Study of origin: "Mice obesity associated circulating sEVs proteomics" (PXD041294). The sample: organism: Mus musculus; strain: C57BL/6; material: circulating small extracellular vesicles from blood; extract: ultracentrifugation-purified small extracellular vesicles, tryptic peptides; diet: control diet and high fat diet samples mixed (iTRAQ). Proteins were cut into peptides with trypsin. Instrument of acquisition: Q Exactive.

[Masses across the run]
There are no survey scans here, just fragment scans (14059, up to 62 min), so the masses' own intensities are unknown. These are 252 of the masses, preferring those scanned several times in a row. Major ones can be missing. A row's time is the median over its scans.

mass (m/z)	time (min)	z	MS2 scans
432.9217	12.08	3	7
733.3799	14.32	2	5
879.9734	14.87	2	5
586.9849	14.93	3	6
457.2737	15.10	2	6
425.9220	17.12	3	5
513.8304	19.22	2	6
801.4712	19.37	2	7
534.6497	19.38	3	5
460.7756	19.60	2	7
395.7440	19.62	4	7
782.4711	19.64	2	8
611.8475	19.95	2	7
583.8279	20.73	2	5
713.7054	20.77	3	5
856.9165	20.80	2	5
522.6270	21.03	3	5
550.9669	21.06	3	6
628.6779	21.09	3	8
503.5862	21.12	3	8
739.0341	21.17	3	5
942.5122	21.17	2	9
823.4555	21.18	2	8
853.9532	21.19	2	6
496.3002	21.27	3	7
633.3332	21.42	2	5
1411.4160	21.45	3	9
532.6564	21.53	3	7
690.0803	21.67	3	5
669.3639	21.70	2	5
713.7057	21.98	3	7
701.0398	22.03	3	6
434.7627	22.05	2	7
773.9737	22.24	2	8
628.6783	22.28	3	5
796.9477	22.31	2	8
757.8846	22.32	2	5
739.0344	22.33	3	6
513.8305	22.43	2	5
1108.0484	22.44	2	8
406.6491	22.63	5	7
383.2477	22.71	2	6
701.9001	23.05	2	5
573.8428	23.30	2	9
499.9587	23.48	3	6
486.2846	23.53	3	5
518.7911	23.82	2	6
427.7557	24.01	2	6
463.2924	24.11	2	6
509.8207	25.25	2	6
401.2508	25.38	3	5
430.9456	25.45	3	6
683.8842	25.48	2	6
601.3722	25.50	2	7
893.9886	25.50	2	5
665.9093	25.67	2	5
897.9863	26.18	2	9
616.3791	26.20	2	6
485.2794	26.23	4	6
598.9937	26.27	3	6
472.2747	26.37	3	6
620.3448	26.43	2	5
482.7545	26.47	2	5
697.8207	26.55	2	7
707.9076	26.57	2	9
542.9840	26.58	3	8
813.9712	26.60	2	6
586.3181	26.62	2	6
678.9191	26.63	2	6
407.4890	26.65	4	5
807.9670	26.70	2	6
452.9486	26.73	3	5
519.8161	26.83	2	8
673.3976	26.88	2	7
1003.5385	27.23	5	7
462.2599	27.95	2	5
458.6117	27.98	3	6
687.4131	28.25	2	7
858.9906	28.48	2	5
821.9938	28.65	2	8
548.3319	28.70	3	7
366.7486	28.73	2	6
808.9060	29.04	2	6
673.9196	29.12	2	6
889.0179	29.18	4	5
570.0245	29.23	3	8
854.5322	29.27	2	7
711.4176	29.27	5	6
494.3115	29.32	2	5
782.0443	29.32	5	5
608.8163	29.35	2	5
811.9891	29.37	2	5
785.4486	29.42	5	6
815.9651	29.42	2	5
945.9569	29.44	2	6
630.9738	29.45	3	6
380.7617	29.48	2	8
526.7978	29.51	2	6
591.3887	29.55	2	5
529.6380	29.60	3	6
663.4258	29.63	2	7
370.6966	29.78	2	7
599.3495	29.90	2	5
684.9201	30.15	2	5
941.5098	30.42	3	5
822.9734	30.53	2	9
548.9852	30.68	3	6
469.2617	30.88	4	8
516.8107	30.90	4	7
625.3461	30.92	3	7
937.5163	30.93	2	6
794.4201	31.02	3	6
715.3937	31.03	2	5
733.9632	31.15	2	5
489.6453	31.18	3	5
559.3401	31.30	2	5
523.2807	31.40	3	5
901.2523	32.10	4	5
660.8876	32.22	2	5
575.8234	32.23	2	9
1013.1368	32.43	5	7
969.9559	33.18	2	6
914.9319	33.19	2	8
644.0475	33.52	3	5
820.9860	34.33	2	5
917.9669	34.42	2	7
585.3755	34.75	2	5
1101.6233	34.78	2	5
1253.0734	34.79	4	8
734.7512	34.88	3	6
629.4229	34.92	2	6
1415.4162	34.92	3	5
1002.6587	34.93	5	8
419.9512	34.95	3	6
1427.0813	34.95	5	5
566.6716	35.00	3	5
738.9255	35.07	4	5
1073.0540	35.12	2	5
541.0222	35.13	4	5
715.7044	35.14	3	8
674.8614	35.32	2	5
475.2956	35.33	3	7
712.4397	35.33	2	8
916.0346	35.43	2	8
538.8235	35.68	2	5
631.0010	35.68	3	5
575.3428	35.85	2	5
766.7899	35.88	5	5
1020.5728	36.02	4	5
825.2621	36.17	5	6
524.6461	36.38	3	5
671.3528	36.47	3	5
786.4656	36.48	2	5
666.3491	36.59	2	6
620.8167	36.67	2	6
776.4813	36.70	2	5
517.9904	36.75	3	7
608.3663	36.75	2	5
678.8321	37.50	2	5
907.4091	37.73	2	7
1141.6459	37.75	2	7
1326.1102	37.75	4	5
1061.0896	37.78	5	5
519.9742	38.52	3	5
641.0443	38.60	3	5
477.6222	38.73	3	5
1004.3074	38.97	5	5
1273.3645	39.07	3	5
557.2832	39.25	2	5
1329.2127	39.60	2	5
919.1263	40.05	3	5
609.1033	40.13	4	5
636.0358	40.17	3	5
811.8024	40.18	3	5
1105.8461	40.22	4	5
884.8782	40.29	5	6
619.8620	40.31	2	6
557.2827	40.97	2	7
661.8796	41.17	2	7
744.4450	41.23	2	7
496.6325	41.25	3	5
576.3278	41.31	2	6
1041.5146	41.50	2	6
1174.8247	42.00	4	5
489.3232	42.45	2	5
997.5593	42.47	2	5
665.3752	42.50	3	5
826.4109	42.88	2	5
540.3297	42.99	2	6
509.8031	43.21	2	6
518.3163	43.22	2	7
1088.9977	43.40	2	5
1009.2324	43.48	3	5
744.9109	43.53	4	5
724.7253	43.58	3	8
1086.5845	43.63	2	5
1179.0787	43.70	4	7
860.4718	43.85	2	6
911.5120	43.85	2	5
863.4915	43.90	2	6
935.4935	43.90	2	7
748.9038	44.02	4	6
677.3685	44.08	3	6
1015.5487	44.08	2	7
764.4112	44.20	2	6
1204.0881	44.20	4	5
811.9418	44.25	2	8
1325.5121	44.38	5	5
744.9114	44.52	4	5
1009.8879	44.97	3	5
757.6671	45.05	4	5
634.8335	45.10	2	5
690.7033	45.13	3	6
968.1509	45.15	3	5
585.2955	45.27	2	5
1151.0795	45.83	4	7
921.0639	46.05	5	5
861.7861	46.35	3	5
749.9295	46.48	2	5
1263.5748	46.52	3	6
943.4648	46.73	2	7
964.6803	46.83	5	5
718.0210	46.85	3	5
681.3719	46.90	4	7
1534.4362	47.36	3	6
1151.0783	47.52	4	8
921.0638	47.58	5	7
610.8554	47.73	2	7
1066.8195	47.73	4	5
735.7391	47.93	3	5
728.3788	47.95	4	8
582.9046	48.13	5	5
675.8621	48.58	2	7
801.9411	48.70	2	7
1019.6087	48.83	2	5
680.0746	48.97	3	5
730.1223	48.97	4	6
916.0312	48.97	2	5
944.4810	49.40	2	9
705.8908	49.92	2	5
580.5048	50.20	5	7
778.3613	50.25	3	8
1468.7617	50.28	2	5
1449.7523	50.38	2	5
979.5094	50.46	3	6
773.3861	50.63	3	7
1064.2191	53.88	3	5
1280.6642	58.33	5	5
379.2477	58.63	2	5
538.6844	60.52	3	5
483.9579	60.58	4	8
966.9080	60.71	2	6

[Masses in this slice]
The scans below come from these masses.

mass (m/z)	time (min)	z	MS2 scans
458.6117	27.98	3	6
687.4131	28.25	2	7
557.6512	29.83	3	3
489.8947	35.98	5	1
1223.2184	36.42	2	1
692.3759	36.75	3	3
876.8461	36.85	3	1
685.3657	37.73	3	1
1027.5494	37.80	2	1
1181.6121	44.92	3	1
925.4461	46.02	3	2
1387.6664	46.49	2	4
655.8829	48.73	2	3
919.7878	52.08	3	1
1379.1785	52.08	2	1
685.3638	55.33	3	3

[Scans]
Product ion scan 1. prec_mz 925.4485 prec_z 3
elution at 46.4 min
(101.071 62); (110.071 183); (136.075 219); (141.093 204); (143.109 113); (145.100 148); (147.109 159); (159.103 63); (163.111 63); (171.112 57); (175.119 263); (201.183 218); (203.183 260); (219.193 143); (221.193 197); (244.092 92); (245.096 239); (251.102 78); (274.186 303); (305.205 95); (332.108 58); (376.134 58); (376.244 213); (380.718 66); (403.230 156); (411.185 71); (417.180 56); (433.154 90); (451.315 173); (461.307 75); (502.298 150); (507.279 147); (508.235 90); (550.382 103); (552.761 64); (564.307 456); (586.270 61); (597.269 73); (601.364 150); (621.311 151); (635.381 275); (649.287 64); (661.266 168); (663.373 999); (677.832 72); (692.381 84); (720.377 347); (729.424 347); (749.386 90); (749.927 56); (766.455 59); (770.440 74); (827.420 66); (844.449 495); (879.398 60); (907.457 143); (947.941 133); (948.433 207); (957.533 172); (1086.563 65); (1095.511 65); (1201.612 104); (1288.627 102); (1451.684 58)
Identified fragments:
y1 175.12
y2 274.19
y3 403.23
y4 502.30
y5 601.36
y6 729.42
y7 844.45
y8 957.53
y9 1086.56
y10 1201.61
y11 1288.63
y12 1451.68
b1 376.24
b3 564.31
b4 663.37
b6 907.46
b8 1095.51
y7-NH3 827.42
a4 635.38
internal GL 171.11
internal N[+0.9840]Q 244.09
internal PM[+15.9949] 245.10
internal YS 251.10
internal SDE 332.11
internal PM[+15.9949]M 376.13
internal MGLD 417.18
internal PM[+15.9949]MG 433.15
internal PM[+15.9949]MGLD 661.27
imm(Q) 101.07
imm(Y) 136.08
Shortlist:
1. [+304.2054]-AMGVPM[+15.9949]MGLDYSDEIN[+0.9840]QVVEVR: 90%

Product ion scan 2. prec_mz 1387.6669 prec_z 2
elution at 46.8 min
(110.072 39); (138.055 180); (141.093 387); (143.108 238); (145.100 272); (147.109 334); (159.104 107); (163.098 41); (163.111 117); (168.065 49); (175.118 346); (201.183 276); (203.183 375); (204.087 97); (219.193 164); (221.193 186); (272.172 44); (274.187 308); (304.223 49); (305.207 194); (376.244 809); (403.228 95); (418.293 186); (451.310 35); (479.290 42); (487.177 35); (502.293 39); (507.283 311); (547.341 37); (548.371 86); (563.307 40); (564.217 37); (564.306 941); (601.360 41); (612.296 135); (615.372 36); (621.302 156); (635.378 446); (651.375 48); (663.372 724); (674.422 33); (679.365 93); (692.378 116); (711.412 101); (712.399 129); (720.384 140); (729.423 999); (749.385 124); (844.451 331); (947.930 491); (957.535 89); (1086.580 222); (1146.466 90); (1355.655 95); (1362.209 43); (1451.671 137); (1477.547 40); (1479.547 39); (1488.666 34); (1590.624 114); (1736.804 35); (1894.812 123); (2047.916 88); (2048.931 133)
The same neutral mass as scan 1, in a different charge state and at about the same time. The peaks in common include scan 1's y3, y4, y5, y6, y7, y8, y9 and y12.
Identified fragments:
y1 175.12
y2 274.19
y3 403.23
y4 502.29
y5 601.36
y6 729.42
y7 844.45
y8 957.54
y9 1086.58
y12 1451.67
y15 1736.80
b1 376.24
b2 507.28
b3 564.31
b4 663.37
y6-H2O 711.41
y6-NH3 712.40
a2 479.29
a4 635.38
p-CH4SO(2+) 1355.66
Shortlist:
1. [+304.2054]-AMGVPM[+15.9949]MGLDYSDEIN[+0.9840]QVVEVR: 60%
2. [+304.2054]-AMGVPMM[+15.9949]GLDYSDEIN[+0.9840]QVVEVR: 35%
The peaks do not settle the modification site.

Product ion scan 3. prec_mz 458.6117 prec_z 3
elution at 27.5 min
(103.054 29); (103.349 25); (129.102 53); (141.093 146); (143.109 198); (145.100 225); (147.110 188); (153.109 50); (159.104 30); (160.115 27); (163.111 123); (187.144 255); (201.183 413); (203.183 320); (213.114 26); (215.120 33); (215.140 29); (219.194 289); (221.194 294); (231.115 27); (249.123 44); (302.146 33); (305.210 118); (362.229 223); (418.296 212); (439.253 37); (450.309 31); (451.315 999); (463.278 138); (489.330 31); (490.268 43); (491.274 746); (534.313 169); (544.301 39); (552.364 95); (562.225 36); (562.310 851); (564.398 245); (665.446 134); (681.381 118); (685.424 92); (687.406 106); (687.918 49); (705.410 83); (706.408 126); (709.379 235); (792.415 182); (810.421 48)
Identified fragments:
y1 451.32
y2 564.40
y3 665.45
b1 362.23
b2 491.27
b3 562.31
b4 709.38
b5 810.42
b3-H2O 544.30
b5-H2O 792.42
a2 463.28
a3 534.31
a4 681.38
internal TL-CO 187.14
internal TL 215.14
internal FT 249.12
cleaved tag 305.21
Shortlist:
1. [+304.2054]-GEAFTLK[+304.2054]: 99%

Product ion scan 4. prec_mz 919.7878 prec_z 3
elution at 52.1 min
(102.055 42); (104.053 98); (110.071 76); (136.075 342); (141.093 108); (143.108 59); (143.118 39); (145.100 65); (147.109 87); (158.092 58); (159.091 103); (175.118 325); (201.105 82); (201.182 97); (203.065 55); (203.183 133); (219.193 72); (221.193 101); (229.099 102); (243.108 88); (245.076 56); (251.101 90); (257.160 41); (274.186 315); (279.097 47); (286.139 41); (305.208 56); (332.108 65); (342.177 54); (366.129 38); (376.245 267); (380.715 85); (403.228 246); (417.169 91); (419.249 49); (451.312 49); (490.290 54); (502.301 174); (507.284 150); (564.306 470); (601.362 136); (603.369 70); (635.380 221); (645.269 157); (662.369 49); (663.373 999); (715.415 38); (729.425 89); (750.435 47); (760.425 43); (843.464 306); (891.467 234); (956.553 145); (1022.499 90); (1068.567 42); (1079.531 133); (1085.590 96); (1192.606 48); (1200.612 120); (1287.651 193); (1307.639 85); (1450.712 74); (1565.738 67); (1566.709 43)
Compared with scan 1, this peptide measures about 16.98 Da lighter. Recurring here: that scan's b3, b4, y1, y2, y3, y4, y5 and y6.
Identified fragments:
y1 175.12
y2 274.19
y3 403.23
y4 502.30
y5 601.36
y6 729.43
y7 843.46
y8 956.55
y9 1085.59
y10 1200.61
y11 1287.65
y12 1450.71
y13 1565.74
b1 376.25
b2 507.28
b3 564.31
b4 663.37
b5 760.43
b6 891.47
b7 1022.50
b8 1079.53
b9 1192.61
b10 1307.64
y1-NH3 158.09
y2-NH3 257.16
y9-NH3 1068.57
a4 635.38
internal PM-CO 201.11
internal SD 203.07
internal PM 229.10
internal NQ 243.11
internal DE 245.08
internal YS 251.10
internal DY 279.10
internal GLD 286.14
internal SDE 332.11
internal NQV 342.18
internal DYS 366.13
internal PMMGLD 645.27
imm(E) 102.06
imm(M) 104.05
imm(Y) 136.08
Shortlist:
1. [+304.2054]-AMGVPMMGLDYSDEINQVVEVR: 99%

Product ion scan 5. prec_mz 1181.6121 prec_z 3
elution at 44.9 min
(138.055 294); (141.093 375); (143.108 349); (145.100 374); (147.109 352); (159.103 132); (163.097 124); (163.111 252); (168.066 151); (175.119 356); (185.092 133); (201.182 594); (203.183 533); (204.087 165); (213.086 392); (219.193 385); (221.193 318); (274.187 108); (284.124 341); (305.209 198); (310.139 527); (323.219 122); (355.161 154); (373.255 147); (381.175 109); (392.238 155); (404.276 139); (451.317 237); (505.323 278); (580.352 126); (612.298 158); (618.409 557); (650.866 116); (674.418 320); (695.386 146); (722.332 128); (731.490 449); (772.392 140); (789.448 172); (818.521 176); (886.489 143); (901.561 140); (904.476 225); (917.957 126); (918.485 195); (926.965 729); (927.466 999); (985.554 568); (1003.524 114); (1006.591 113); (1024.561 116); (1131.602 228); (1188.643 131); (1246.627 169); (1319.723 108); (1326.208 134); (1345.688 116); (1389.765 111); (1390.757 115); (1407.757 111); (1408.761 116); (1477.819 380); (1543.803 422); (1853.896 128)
Identified fragments:
y1 175.12
y2 274.19
y3 373.26
y6 674.42
y7 789.45
y8 904.48
y9 1003.52
y10 1131.60
y11 1246.63
y12 1345.69
y14 1543.80
y14(2+) 772.39
y17(2+) 926.97
b1 392.24
b2 505.32
b3 618.41
b4 731.49
b5 818.52
b7 1006.59
y17-H2O(2+) 917.96
b6-H2O 901.56
b10-NH3 1319.72
b11-H2O 1389.77
b11-NH3 1390.76
internal APD 284.12
internal PPD 310.14
internal APDA 355.16
internal PDAP 381.18
cleaved tag 305.21
y17(2+) iso1 927.47
Shortlist:
1. [+304.2054]-SLILSTSQTTAPDAPPDPTVDQVDDTSIVVR: 99%

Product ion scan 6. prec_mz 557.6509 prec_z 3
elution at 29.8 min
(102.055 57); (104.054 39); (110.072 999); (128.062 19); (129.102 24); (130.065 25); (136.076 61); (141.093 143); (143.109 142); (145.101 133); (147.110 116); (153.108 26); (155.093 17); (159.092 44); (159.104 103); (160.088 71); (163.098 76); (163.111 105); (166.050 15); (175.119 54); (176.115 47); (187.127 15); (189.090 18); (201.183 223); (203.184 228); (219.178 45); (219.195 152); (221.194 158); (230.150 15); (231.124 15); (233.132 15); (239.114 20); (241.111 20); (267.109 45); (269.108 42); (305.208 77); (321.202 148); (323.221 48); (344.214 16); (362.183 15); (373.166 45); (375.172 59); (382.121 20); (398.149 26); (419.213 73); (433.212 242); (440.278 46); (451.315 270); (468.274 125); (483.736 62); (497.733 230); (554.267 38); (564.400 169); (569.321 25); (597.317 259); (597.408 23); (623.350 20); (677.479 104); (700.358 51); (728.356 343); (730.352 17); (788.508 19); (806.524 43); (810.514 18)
Identified fragments:
y1 451.32
y2 564.40
y3 677.48
y4 806.52
b1 468.27
b2 597.32
b3 728.36
b4(2+) 433.21
b5(2+) 497.73
b6(2+) 554.27
y4-H2O 788.51
a1 440.28
a2 569.32
a3 700.36
internal HE-CO 239.11
internal HE 267.11
internal EMH 398.15
imm(E) 102.06
imm(M) 104.05
imm(H) 110.07
imm(Y) 136.08
Shortlist:
1. [+304.2054]-YEMHELLK[+304.2054]: 99%

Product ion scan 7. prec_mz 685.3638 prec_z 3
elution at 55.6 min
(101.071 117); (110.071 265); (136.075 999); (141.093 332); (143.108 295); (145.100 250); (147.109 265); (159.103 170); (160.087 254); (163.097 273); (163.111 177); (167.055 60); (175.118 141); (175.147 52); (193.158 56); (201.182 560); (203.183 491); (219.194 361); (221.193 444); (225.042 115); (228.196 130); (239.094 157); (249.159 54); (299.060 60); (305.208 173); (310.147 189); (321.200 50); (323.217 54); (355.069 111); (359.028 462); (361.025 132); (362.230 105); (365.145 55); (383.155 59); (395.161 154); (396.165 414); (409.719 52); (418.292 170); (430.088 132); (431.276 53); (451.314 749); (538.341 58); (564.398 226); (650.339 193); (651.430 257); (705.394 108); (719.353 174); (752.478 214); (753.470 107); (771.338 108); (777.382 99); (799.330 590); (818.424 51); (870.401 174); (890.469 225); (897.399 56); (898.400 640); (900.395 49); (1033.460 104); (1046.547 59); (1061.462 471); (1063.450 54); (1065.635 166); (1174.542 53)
Identified fragments:
y1 451.31
y2 564.40
y3 651.43
y4 752.48
b1 362.23
b5 650.34
b6 799.33
b7 898.40
b8 1061.46
b9 1174.54
a6 771.34
a7 870.40
a8 1033.46
imm(Q) 101.07
imm(Y) 136.08
cleaved tag 305.21
Shortlist:
1. [+304.2054]-GSGSGC[+45.9877]VYLQTSLK[+304.2054]: 90%

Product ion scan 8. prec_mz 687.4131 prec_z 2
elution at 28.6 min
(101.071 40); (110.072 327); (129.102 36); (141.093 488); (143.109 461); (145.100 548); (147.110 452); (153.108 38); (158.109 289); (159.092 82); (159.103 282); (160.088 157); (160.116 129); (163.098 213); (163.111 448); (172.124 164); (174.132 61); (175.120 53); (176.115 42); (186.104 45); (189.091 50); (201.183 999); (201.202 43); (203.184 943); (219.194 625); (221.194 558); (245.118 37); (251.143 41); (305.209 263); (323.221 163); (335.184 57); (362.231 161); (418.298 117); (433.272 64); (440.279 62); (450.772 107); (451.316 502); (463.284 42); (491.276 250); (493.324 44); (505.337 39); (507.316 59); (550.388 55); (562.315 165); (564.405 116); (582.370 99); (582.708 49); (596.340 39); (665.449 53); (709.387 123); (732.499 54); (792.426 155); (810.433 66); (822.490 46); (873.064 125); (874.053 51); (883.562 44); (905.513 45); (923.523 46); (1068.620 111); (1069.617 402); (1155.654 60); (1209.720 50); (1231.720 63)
Same neutral mass as scan 3, in a different charge state. The peaks in common include that scan's b1, b2, b3, b4, b5, y1, y2 and y3.
Identified fragments:
y1 451.32
y2 564.41
y3 665.45
y5 883.56
b1 362.23
b2 491.28
b3 562.32
b4 709.39
b5 810.43
b6 923.52
y5-H2O(2+) 433.27
b5-H2O 792.43
b6-H2O 905.51
a2 463.28
Shortlist:
1. [+304.2054]-GEAFTLK[+304.2054]: 99%

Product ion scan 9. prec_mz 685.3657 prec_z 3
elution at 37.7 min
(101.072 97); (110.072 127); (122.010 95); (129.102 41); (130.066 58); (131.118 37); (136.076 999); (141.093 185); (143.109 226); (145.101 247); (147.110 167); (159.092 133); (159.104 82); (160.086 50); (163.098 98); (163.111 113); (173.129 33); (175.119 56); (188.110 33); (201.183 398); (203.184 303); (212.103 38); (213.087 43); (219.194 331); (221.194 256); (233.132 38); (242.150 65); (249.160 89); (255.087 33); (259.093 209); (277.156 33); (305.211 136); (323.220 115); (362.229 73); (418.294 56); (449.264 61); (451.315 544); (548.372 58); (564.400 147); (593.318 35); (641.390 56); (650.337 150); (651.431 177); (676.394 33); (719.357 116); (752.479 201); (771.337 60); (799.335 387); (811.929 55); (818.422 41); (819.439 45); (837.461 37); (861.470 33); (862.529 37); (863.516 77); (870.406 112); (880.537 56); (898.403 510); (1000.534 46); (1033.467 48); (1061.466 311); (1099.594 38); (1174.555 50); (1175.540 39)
Same precursor as scan 7, but 18 min earlier. The peaks in common include scan 7's b6, b7, b8, b9, y1, y2, y3 and y4.
Identified fragments:
y1 451.32
y2 564.40
y3 651.43
y4 752.48
y5 880.54
b1 362.23
b2 449.26
b4 593.32
b5 650.34
b6 799.34
b7 898.40
b8 1061.47
b9 1174.56
y5-H2O 862.53
y5-NH3 863.52
a6 771.34
a7 870.41
a8 1033.47
internal LQ 242.15
internal YL-CO 249.16
internal YL 277.16
imm(Q) 101.07
imm(Y) 136.08
cleaved tag 305.21
Shortlist:
1. [+304.2054]-GSGSGC[+45.9877]VYLQTSLK[+304.2054]: 90%

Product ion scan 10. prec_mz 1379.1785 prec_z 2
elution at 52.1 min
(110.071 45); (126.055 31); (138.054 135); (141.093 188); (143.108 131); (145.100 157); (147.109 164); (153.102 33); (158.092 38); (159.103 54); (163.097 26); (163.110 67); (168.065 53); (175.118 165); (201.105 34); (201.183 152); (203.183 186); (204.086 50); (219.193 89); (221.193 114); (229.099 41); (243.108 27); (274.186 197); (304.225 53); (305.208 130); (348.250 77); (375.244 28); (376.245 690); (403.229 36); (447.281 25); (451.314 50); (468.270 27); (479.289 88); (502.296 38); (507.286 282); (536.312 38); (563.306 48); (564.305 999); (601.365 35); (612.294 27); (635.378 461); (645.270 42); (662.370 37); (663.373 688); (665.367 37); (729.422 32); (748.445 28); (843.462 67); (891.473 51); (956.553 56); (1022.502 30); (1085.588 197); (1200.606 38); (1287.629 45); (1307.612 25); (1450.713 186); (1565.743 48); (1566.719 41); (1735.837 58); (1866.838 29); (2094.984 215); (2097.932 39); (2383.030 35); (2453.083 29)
Same neutral mass as scan 4, at another charge and at about the same time. Recurring here: that scan's y6, y7, y8, y9, y10, y11, y12 and y13.
Identified fragments:
y1 175.12
y2 274.19
y3 403.23
y4 502.30
y5 601.37
y6 729.42
y7 843.46
y8 956.55
y9 1085.59
y10 1200.61
y11 1287.63
y12 1450.71
y13 1565.74
y15 1735.84
y18 2094.98
b1 376.25
b2 507.29
b3 564.31
b4 663.37
b6 891.47
b7 1022.50
y1-NH3 158.09
a1 348.25
a2 479.29
a3 536.31
a4 635.38
internal PM-CO 201.11
internal PM 229.10
internal NQ 243.11
internal PMMGLD 645.27
Shortlist:
1. [+304.2054]-AMGVPMMGLDYSDEINQVVEVR: 99%

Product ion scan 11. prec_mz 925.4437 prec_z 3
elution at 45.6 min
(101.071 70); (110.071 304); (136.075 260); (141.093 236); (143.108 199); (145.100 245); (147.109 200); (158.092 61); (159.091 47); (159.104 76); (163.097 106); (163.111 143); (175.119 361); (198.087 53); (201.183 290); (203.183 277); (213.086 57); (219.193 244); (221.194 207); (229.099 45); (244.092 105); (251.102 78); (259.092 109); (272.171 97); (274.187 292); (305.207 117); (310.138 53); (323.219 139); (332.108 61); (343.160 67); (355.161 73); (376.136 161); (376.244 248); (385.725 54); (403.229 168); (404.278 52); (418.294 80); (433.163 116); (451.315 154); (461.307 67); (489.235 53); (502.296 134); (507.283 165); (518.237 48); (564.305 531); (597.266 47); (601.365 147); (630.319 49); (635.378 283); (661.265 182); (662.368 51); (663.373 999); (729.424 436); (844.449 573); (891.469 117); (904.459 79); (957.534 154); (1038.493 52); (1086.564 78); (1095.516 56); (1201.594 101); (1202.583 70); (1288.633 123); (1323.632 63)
Same precursor as scan 1. A modification may sit on another residue here, which would move the fragments between the two sites. The peaks in common include that scan's y4, y5, y6, y7, y8, y9, y10 and y11.
Identified fragments:
y1 175.12
y2 274.19
y3 403.23
y4 502.30
y5 601.37
y6 729.42
y7 844.45
y8 957.53
y9 1086.56
y10 1201.59
y11 1288.63
b1 376.24
b2 507.28
b3 564.31
b4 663.37
b6 891.47
b7 1038.49
b8 1095.52
b10 1323.63
y1-NH3 158.09
a4 635.38
internal PM 229.10
internal N[+0.9840]Q 244.09
internal YS 251.10
internal SDE 332.11
internal N[+0.9840]QV 343.16
internal PMM[+15.9949] 376.14
internal PMM[+15.9949]GLD 661.27
imm(Q) 101.07
imm(Y) 136.08
Shortlist:
1. [+304.2054]-AMGVPMM[+15.9949]GLDYSDEIN[+0.9840]QVVEVR: 90%
2. [+304.2054]-AMGVPM[+15.9949]MGLDYSDEIN[+0.9840]QVVEVR: 5%
The peaks do not settle the modification site.

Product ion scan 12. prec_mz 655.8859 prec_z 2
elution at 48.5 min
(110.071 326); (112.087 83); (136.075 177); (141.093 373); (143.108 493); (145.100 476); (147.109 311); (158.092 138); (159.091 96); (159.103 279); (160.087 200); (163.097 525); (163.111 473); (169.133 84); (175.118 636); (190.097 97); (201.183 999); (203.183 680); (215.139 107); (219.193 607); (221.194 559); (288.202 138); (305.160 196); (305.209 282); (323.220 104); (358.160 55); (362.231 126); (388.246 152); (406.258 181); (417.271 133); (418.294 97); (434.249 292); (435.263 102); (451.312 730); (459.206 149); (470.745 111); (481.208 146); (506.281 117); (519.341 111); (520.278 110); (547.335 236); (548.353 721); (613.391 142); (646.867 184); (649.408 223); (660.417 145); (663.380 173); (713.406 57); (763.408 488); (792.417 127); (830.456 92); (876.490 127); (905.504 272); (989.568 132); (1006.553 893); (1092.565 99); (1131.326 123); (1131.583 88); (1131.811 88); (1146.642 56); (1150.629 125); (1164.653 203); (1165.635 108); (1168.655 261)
Identified fragments:
y1 175.12
y3 435.26
y4 548.35
y5 663.38
y6 792.42
y7 905.50
b1 406.26
b2 519.34
b4 763.41
b5 876.49
b6 989.57
y1-NH3 158.09
y2-NH3 305.16
p-H2O(2+) 646.87
internal LED 358.16
imm(R-NH3) 112.09
cleaved tag 305.21
Shortlist:
1. [+304.2054]-TLEDILFR: 99%

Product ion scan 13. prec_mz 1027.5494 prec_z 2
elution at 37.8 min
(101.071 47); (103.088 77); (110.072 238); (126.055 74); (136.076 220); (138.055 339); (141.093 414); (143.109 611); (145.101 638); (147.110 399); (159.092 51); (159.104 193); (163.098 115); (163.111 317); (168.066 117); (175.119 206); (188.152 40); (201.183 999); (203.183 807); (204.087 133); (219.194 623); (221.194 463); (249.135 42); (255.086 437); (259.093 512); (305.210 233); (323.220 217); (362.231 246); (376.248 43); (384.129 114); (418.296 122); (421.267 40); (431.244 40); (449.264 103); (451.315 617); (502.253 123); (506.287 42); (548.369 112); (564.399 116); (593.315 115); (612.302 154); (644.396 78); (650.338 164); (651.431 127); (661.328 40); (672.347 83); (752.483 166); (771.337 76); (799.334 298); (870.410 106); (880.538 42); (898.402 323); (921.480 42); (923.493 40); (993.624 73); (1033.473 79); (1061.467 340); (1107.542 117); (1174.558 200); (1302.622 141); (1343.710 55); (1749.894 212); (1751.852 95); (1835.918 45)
Same neutral mass as scan 9, at another charge and at about the same time. The peaks in common include that scan's b7, b8, b9, y1, y2, y3, y4 and y5.
Identified fragments:
y1 451.32
y2 564.40
y3 651.43
y4 752.48
y5 880.54
y6 993.62
b1 362.23
b2 449.26
b3 506.29
b4 593.32
b5 650.34
b6 799.33
b7 898.40
b8 1061.47
b9 1174.56
b10 1302.62
a2 421.27
a6 771.34
a7 870.41
a8 1033.47
imm(Q) 101.07
imm(Y) 136.08
cleaved tag 305.21
Shortlist:
1. [+304.2054]-GSGSGC[+45.9877]VYLQTSLK[+304.2054]: 90%

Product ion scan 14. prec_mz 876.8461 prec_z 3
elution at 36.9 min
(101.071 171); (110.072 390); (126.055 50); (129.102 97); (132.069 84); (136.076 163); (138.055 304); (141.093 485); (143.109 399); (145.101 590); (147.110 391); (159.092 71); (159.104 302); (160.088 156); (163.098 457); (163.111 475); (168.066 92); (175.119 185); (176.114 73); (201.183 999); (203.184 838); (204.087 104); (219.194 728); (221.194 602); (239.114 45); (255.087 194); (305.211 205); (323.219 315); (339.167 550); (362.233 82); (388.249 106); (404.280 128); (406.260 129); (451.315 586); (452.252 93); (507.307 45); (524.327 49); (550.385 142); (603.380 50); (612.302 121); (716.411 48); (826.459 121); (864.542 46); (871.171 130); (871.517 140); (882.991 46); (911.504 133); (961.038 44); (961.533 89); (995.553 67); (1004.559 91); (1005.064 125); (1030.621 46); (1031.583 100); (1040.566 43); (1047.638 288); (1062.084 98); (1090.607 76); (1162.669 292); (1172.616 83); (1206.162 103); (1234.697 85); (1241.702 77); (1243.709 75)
Identified fragments:
y1 451.32
y2 550.39
y6 864.54
y17(2+) 1005.06
b1 406.26
b2 507.31
b7 1047.64
b7(2+) 524.33
b11(2+) 716.41
b13(2+) 826.46
b14(2+) 882.99
b15(2+) 911.50
b16(2+) 961.04
b17(2+) 1004.56
b7-NH3 1030.62
b17-H2O(2+) 995.55
p-NH3(3+) 871.17
imm(Y) 136.08
cleaved tag 305.21
b16(2+) iso1 961.53
Shortlist:
1. [+304.2054]-TTLTGLRPGTEYGIGVSAVK[+304.2054]: 99%

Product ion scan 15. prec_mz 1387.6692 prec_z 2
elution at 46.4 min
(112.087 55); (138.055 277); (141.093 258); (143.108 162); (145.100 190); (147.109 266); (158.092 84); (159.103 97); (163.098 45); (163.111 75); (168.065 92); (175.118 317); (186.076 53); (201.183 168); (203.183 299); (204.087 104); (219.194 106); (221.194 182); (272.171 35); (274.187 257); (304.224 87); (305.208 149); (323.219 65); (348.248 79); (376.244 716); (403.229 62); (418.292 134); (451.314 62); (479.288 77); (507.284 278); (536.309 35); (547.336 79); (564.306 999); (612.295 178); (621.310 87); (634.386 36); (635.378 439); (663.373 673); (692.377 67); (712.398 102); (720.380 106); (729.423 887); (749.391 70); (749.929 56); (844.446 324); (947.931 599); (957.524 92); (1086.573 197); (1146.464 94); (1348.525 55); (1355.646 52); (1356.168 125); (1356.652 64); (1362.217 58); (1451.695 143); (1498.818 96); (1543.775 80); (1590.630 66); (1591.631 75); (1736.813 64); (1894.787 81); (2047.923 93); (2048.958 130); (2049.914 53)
The same neutral mass as scan 1, in a different charge state and at about the same time. Recurring here: that scan's y1, y2, y3, y6, y7, y8, y9 and y12.
Identified fragments:
y1 175.12
y2 274.19
y3 403.23
y6 729.42
y7 844.45
y8 957.52
y9 1086.57
y12 1451.70
y15 1736.81
b1 376.24
b2 507.28
b3 564.31
b4 663.37
y1-NH3 158.09
y6-NH3 712.40
a1 348.25
a2 479.29
a3 536.31
a4 635.38
imm(R-NH3) 112.09
cleaved tag 305.21
Shortlist:
1. [+304.2054]-AMGVPM[+15.9949]MGLDYSDEIN[+0.9840]QVVEVR: 60%
2. [+304.2054]-AMGVPMM[+15.9949]GLDYSDEIN[+0.9840]QVVEVR: 35%
The peaks do not settle the modification site.

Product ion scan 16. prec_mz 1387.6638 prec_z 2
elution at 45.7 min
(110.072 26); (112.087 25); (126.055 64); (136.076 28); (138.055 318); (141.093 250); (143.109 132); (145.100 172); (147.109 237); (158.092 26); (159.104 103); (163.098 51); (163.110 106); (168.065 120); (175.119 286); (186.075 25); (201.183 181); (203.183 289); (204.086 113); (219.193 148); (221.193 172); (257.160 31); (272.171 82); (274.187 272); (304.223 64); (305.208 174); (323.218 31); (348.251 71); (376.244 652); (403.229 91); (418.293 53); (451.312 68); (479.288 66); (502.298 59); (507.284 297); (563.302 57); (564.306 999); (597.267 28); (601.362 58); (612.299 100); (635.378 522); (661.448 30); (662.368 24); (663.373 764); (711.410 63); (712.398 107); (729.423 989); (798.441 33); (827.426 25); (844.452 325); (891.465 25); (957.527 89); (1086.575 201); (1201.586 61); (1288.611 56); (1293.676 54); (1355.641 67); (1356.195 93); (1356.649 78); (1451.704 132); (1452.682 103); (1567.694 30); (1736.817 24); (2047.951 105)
Same neutral mass as scan 11, in a different charge state and at about the same time. Shared peaks include scan 11's y4, y5, y6, y7, y8, y9, y10 and y11.
Identified fragments:
y1 175.12
y2 274.19
y3 403.23
y4 502.30
y5 601.36
y6 729.42
y7 844.45
y8 957.53
y9 1086.58
y10 1201.59
y11 1288.61
y12 1451.70
y15 1736.82
b1 376.24
b2 507.28
b3 564.31
b4 663.37
b6 891.47
y1-NH3 158.09
y2-NH3 257.16
y6-H2O 711.41
y6-NH3 712.40
y7-NH3 827.43
y18-CH4SO 2047.95
a1 348.25
a2 479.29
a4 635.38
imm(R-NH3) 112.09
imm(Y) 136.08
cleaved tag 305.21
Shortlist:
1. [+304.2054]-AMGVPMM[+15.9949]GLDYSDEIN[+0.9840]QVVEVR: 90%
2. [+304.2054]-AMGVPM[+15.9949]MGLDYSDEIN[+0.9840]QVVEVR: 5%
The peaks do not settle the modification site.

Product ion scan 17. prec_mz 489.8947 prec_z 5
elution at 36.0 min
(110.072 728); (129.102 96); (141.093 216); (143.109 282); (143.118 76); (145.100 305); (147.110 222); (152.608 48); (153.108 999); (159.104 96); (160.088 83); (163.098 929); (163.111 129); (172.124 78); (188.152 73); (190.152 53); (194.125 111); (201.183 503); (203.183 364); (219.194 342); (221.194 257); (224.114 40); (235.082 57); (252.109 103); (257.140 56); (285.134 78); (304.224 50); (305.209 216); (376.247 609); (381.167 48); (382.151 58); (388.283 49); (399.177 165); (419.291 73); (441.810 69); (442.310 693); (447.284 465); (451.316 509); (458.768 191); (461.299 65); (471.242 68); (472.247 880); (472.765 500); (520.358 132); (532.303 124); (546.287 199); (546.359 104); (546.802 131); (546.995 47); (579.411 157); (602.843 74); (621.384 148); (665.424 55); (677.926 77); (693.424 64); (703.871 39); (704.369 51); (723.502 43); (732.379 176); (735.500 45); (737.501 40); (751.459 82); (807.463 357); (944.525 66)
Identified fragments:
y1 451.32
y2(2+) 442.31
y4(2+) 520.36
y6(2+) 621.38
y7(2+) 677.93
y8(2+) 751.46
y9(3+) 547.00
b1 376.25
b2 447.28
b3 546.36
b4 693.42
b5 807.46
b6 944.53
b6(2+) 472.77
b8(2+) 602.84
b10(2+) 703.87
b11(2+) 732.38
a2 419.29
a4 665.42
internal FNH 399.18
imm(H) 110.07
cleaved tag 305.21
b10(2+) iso1 704.37
Shortlist:
1. [+304.2054]-AAVFNHFISDGVK[+304.2054]K[+304.2054]: 99%

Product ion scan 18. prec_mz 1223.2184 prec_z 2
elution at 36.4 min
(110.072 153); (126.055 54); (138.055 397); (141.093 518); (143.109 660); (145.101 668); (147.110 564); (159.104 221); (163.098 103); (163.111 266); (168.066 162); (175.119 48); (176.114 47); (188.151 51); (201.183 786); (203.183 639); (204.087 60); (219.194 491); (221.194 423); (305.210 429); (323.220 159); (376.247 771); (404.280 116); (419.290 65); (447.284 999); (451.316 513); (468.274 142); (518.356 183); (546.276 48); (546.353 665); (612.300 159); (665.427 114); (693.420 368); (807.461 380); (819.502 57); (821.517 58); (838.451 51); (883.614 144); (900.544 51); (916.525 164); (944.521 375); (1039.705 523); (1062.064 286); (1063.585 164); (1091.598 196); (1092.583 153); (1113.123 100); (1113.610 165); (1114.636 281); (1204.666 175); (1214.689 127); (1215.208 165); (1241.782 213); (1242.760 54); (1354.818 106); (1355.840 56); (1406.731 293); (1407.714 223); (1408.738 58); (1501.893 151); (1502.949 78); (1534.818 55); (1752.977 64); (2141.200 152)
The same neutral mass as scan 17, in a different charge state and at about the same time. The peaks in common include that scan's b1, b2, b3, b4, b5, b6 and y1.
Identified fragments:
y1 451.32
y2 883.61
y4 1039.71
b1 376.25
b2 447.28
b3 546.35
b4 693.42
b5 807.46
b6 944.52
b7 1091.60
b8 1204.67
b10 1406.73
a2 419.29
a3 518.36
a4 665.43
a6 916.53
imm(H) 110.07
cleaved tag 305.21
Shortlist:
1. [+304.2054]-AAVFNHFISDGVK[+304.2054]K[+304.2054]: 99%

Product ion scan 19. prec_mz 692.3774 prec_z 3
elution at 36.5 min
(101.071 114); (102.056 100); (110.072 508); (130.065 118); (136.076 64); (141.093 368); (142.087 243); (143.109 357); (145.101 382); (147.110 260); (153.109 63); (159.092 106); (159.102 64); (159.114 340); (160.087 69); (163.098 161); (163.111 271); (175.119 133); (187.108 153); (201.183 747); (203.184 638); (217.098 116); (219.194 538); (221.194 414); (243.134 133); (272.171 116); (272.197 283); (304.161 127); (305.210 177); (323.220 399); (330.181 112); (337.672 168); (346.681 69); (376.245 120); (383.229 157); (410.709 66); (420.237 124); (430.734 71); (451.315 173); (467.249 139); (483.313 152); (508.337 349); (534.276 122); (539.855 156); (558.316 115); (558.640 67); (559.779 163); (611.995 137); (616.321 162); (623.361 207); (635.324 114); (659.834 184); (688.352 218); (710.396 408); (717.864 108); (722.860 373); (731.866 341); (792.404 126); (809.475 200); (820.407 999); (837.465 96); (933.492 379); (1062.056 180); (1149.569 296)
Identified fragments:
y1 451.32
y2 508.34
y3 623.36
y4 710.40
y5 809.48
b1 420.24
b2 534.28
b3 635.32
b5 820.41
b6 933.49
b8-H2O 1149.57
imm(Q) 101.07
cleaved tag 305.21
Shortlist:
1. [+304.2054]-DNTGQIFSVVSN[+0.9840]GK[+304.2054]: 99%

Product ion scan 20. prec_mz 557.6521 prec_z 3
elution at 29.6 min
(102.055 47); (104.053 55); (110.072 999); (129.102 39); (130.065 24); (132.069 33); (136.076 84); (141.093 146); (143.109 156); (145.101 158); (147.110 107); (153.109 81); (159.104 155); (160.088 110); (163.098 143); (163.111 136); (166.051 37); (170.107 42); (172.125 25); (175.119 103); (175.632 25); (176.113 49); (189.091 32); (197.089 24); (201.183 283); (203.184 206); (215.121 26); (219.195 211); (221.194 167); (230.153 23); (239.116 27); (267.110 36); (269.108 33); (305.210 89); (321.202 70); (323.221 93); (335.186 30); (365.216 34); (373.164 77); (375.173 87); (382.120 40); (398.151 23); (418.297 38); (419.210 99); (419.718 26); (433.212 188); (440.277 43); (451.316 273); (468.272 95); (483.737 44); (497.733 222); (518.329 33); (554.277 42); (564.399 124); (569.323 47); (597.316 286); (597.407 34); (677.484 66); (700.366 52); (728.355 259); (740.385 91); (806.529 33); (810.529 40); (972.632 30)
The same precursor as scan 6 and at about the same time. Shared peaks include scan 6's b3, b4(2+), b5(2+), b6(2+), y1, y2, y3 and y4.
Identified fragments:
y1 451.32
y2 564.40
y3 677.48
y4 806.53
b1 468.27
b2 597.32
b3 728.36
b4(2+) 433.21
b5(2+) 497.73
b6(2+) 554.28
a1 440.28
a2 569.32
a3 700.37
internal HE 267.11
internal MH 269.11
imm(E) 102.06
imm(M) 104.05
imm(H) 110.07
imm(Y) 136.08
cleaved tag 305.21
Shortlist:
1. [+304.2054]-YEMHELLK[+304.2054]: 99%

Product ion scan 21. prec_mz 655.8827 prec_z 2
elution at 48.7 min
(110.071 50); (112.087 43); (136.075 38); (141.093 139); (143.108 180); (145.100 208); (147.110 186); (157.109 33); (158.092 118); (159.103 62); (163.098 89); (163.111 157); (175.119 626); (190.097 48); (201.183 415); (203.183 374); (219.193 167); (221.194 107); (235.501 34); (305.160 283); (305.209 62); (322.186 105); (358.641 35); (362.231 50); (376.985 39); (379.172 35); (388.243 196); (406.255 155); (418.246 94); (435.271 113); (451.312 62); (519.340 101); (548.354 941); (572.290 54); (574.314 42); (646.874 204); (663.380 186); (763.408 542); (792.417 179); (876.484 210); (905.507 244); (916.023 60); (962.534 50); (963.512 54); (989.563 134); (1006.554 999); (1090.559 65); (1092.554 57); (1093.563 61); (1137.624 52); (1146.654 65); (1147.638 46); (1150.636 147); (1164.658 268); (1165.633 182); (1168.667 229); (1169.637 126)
Same precursor as scan 12 and at about the same time. The peaks in common include scan 12's b5, b6, y1, y3, y4, y5, y6 and y7.
Identified fragments:
y1 175.12
y2 322.19
y3 435.27
y4 548.35
y5 663.38
y6 792.42
y7 905.51
b1 406.26
b2 519.34
b4 763.41
b5 876.48
b6 989.56
y1-H2O 157.11
y1-NH3 158.09
y2-NH3 305.16
y3-NH3 418.25
p-H2O(2+) 646.87
imm(R-NH3) 112.09
cleaved tag 305.21
Shortlist:
1. [+304.2054]-TLEDILFR: 99%

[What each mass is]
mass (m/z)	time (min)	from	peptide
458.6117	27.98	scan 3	[+304.2054]-GEAFTLK[+304.2054]
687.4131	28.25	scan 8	[+304.2054]-GEAFTLK[+304.2054]
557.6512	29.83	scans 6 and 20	[+304.2054]-YEMHELLK[+304.2054]
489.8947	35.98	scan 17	[+304.2054]-AAVFNHFISDGVK[+304.2054]K[+304.2054]
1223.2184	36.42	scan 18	[+304.2054]-AAVFNHFISDGVK[+304.2054]K[+304.2054]
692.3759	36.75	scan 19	[+304.2054]-DNTGQIFSVVSN[+0.9840]GK[+304.2054]
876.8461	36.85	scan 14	[+304.2054]-TTLTGLRPGTEYGIGVSAVK[+304.2054]
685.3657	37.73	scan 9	[+304.2054]-GSGSGC[+45.9877]VYLQTSLK[+304.2054]
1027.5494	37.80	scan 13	[+304.2054]-GSGSGC[+45.9877]VYLQTSLK[+304.2054]
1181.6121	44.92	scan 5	[+304.2054]-SLILSTSQTTAPDAPPDPTVDQVDDTSIVVR
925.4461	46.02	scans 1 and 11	[+304.2054]-AMGVPMM[+15.9949]GLDYSDEIN[+0.9840]QVVEVR (site uncertain)
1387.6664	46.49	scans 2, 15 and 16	[+304.2054]-AMGVPMM[+15.9949]GLDYSDEIN[+0.9840]QVVEVR (site uncertain)
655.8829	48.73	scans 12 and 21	[+304.2054]-TLEDILFR
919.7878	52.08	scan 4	[+304.2054]-AMGVPMMGLDYSDEINQVVEVR
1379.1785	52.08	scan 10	[+304.2054]-AMGVPMMGLDYSDEINQVVEVR
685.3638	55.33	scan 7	[+304.2054]-GSGSGC[+45.9877]VYLQTSLK[+304.2054]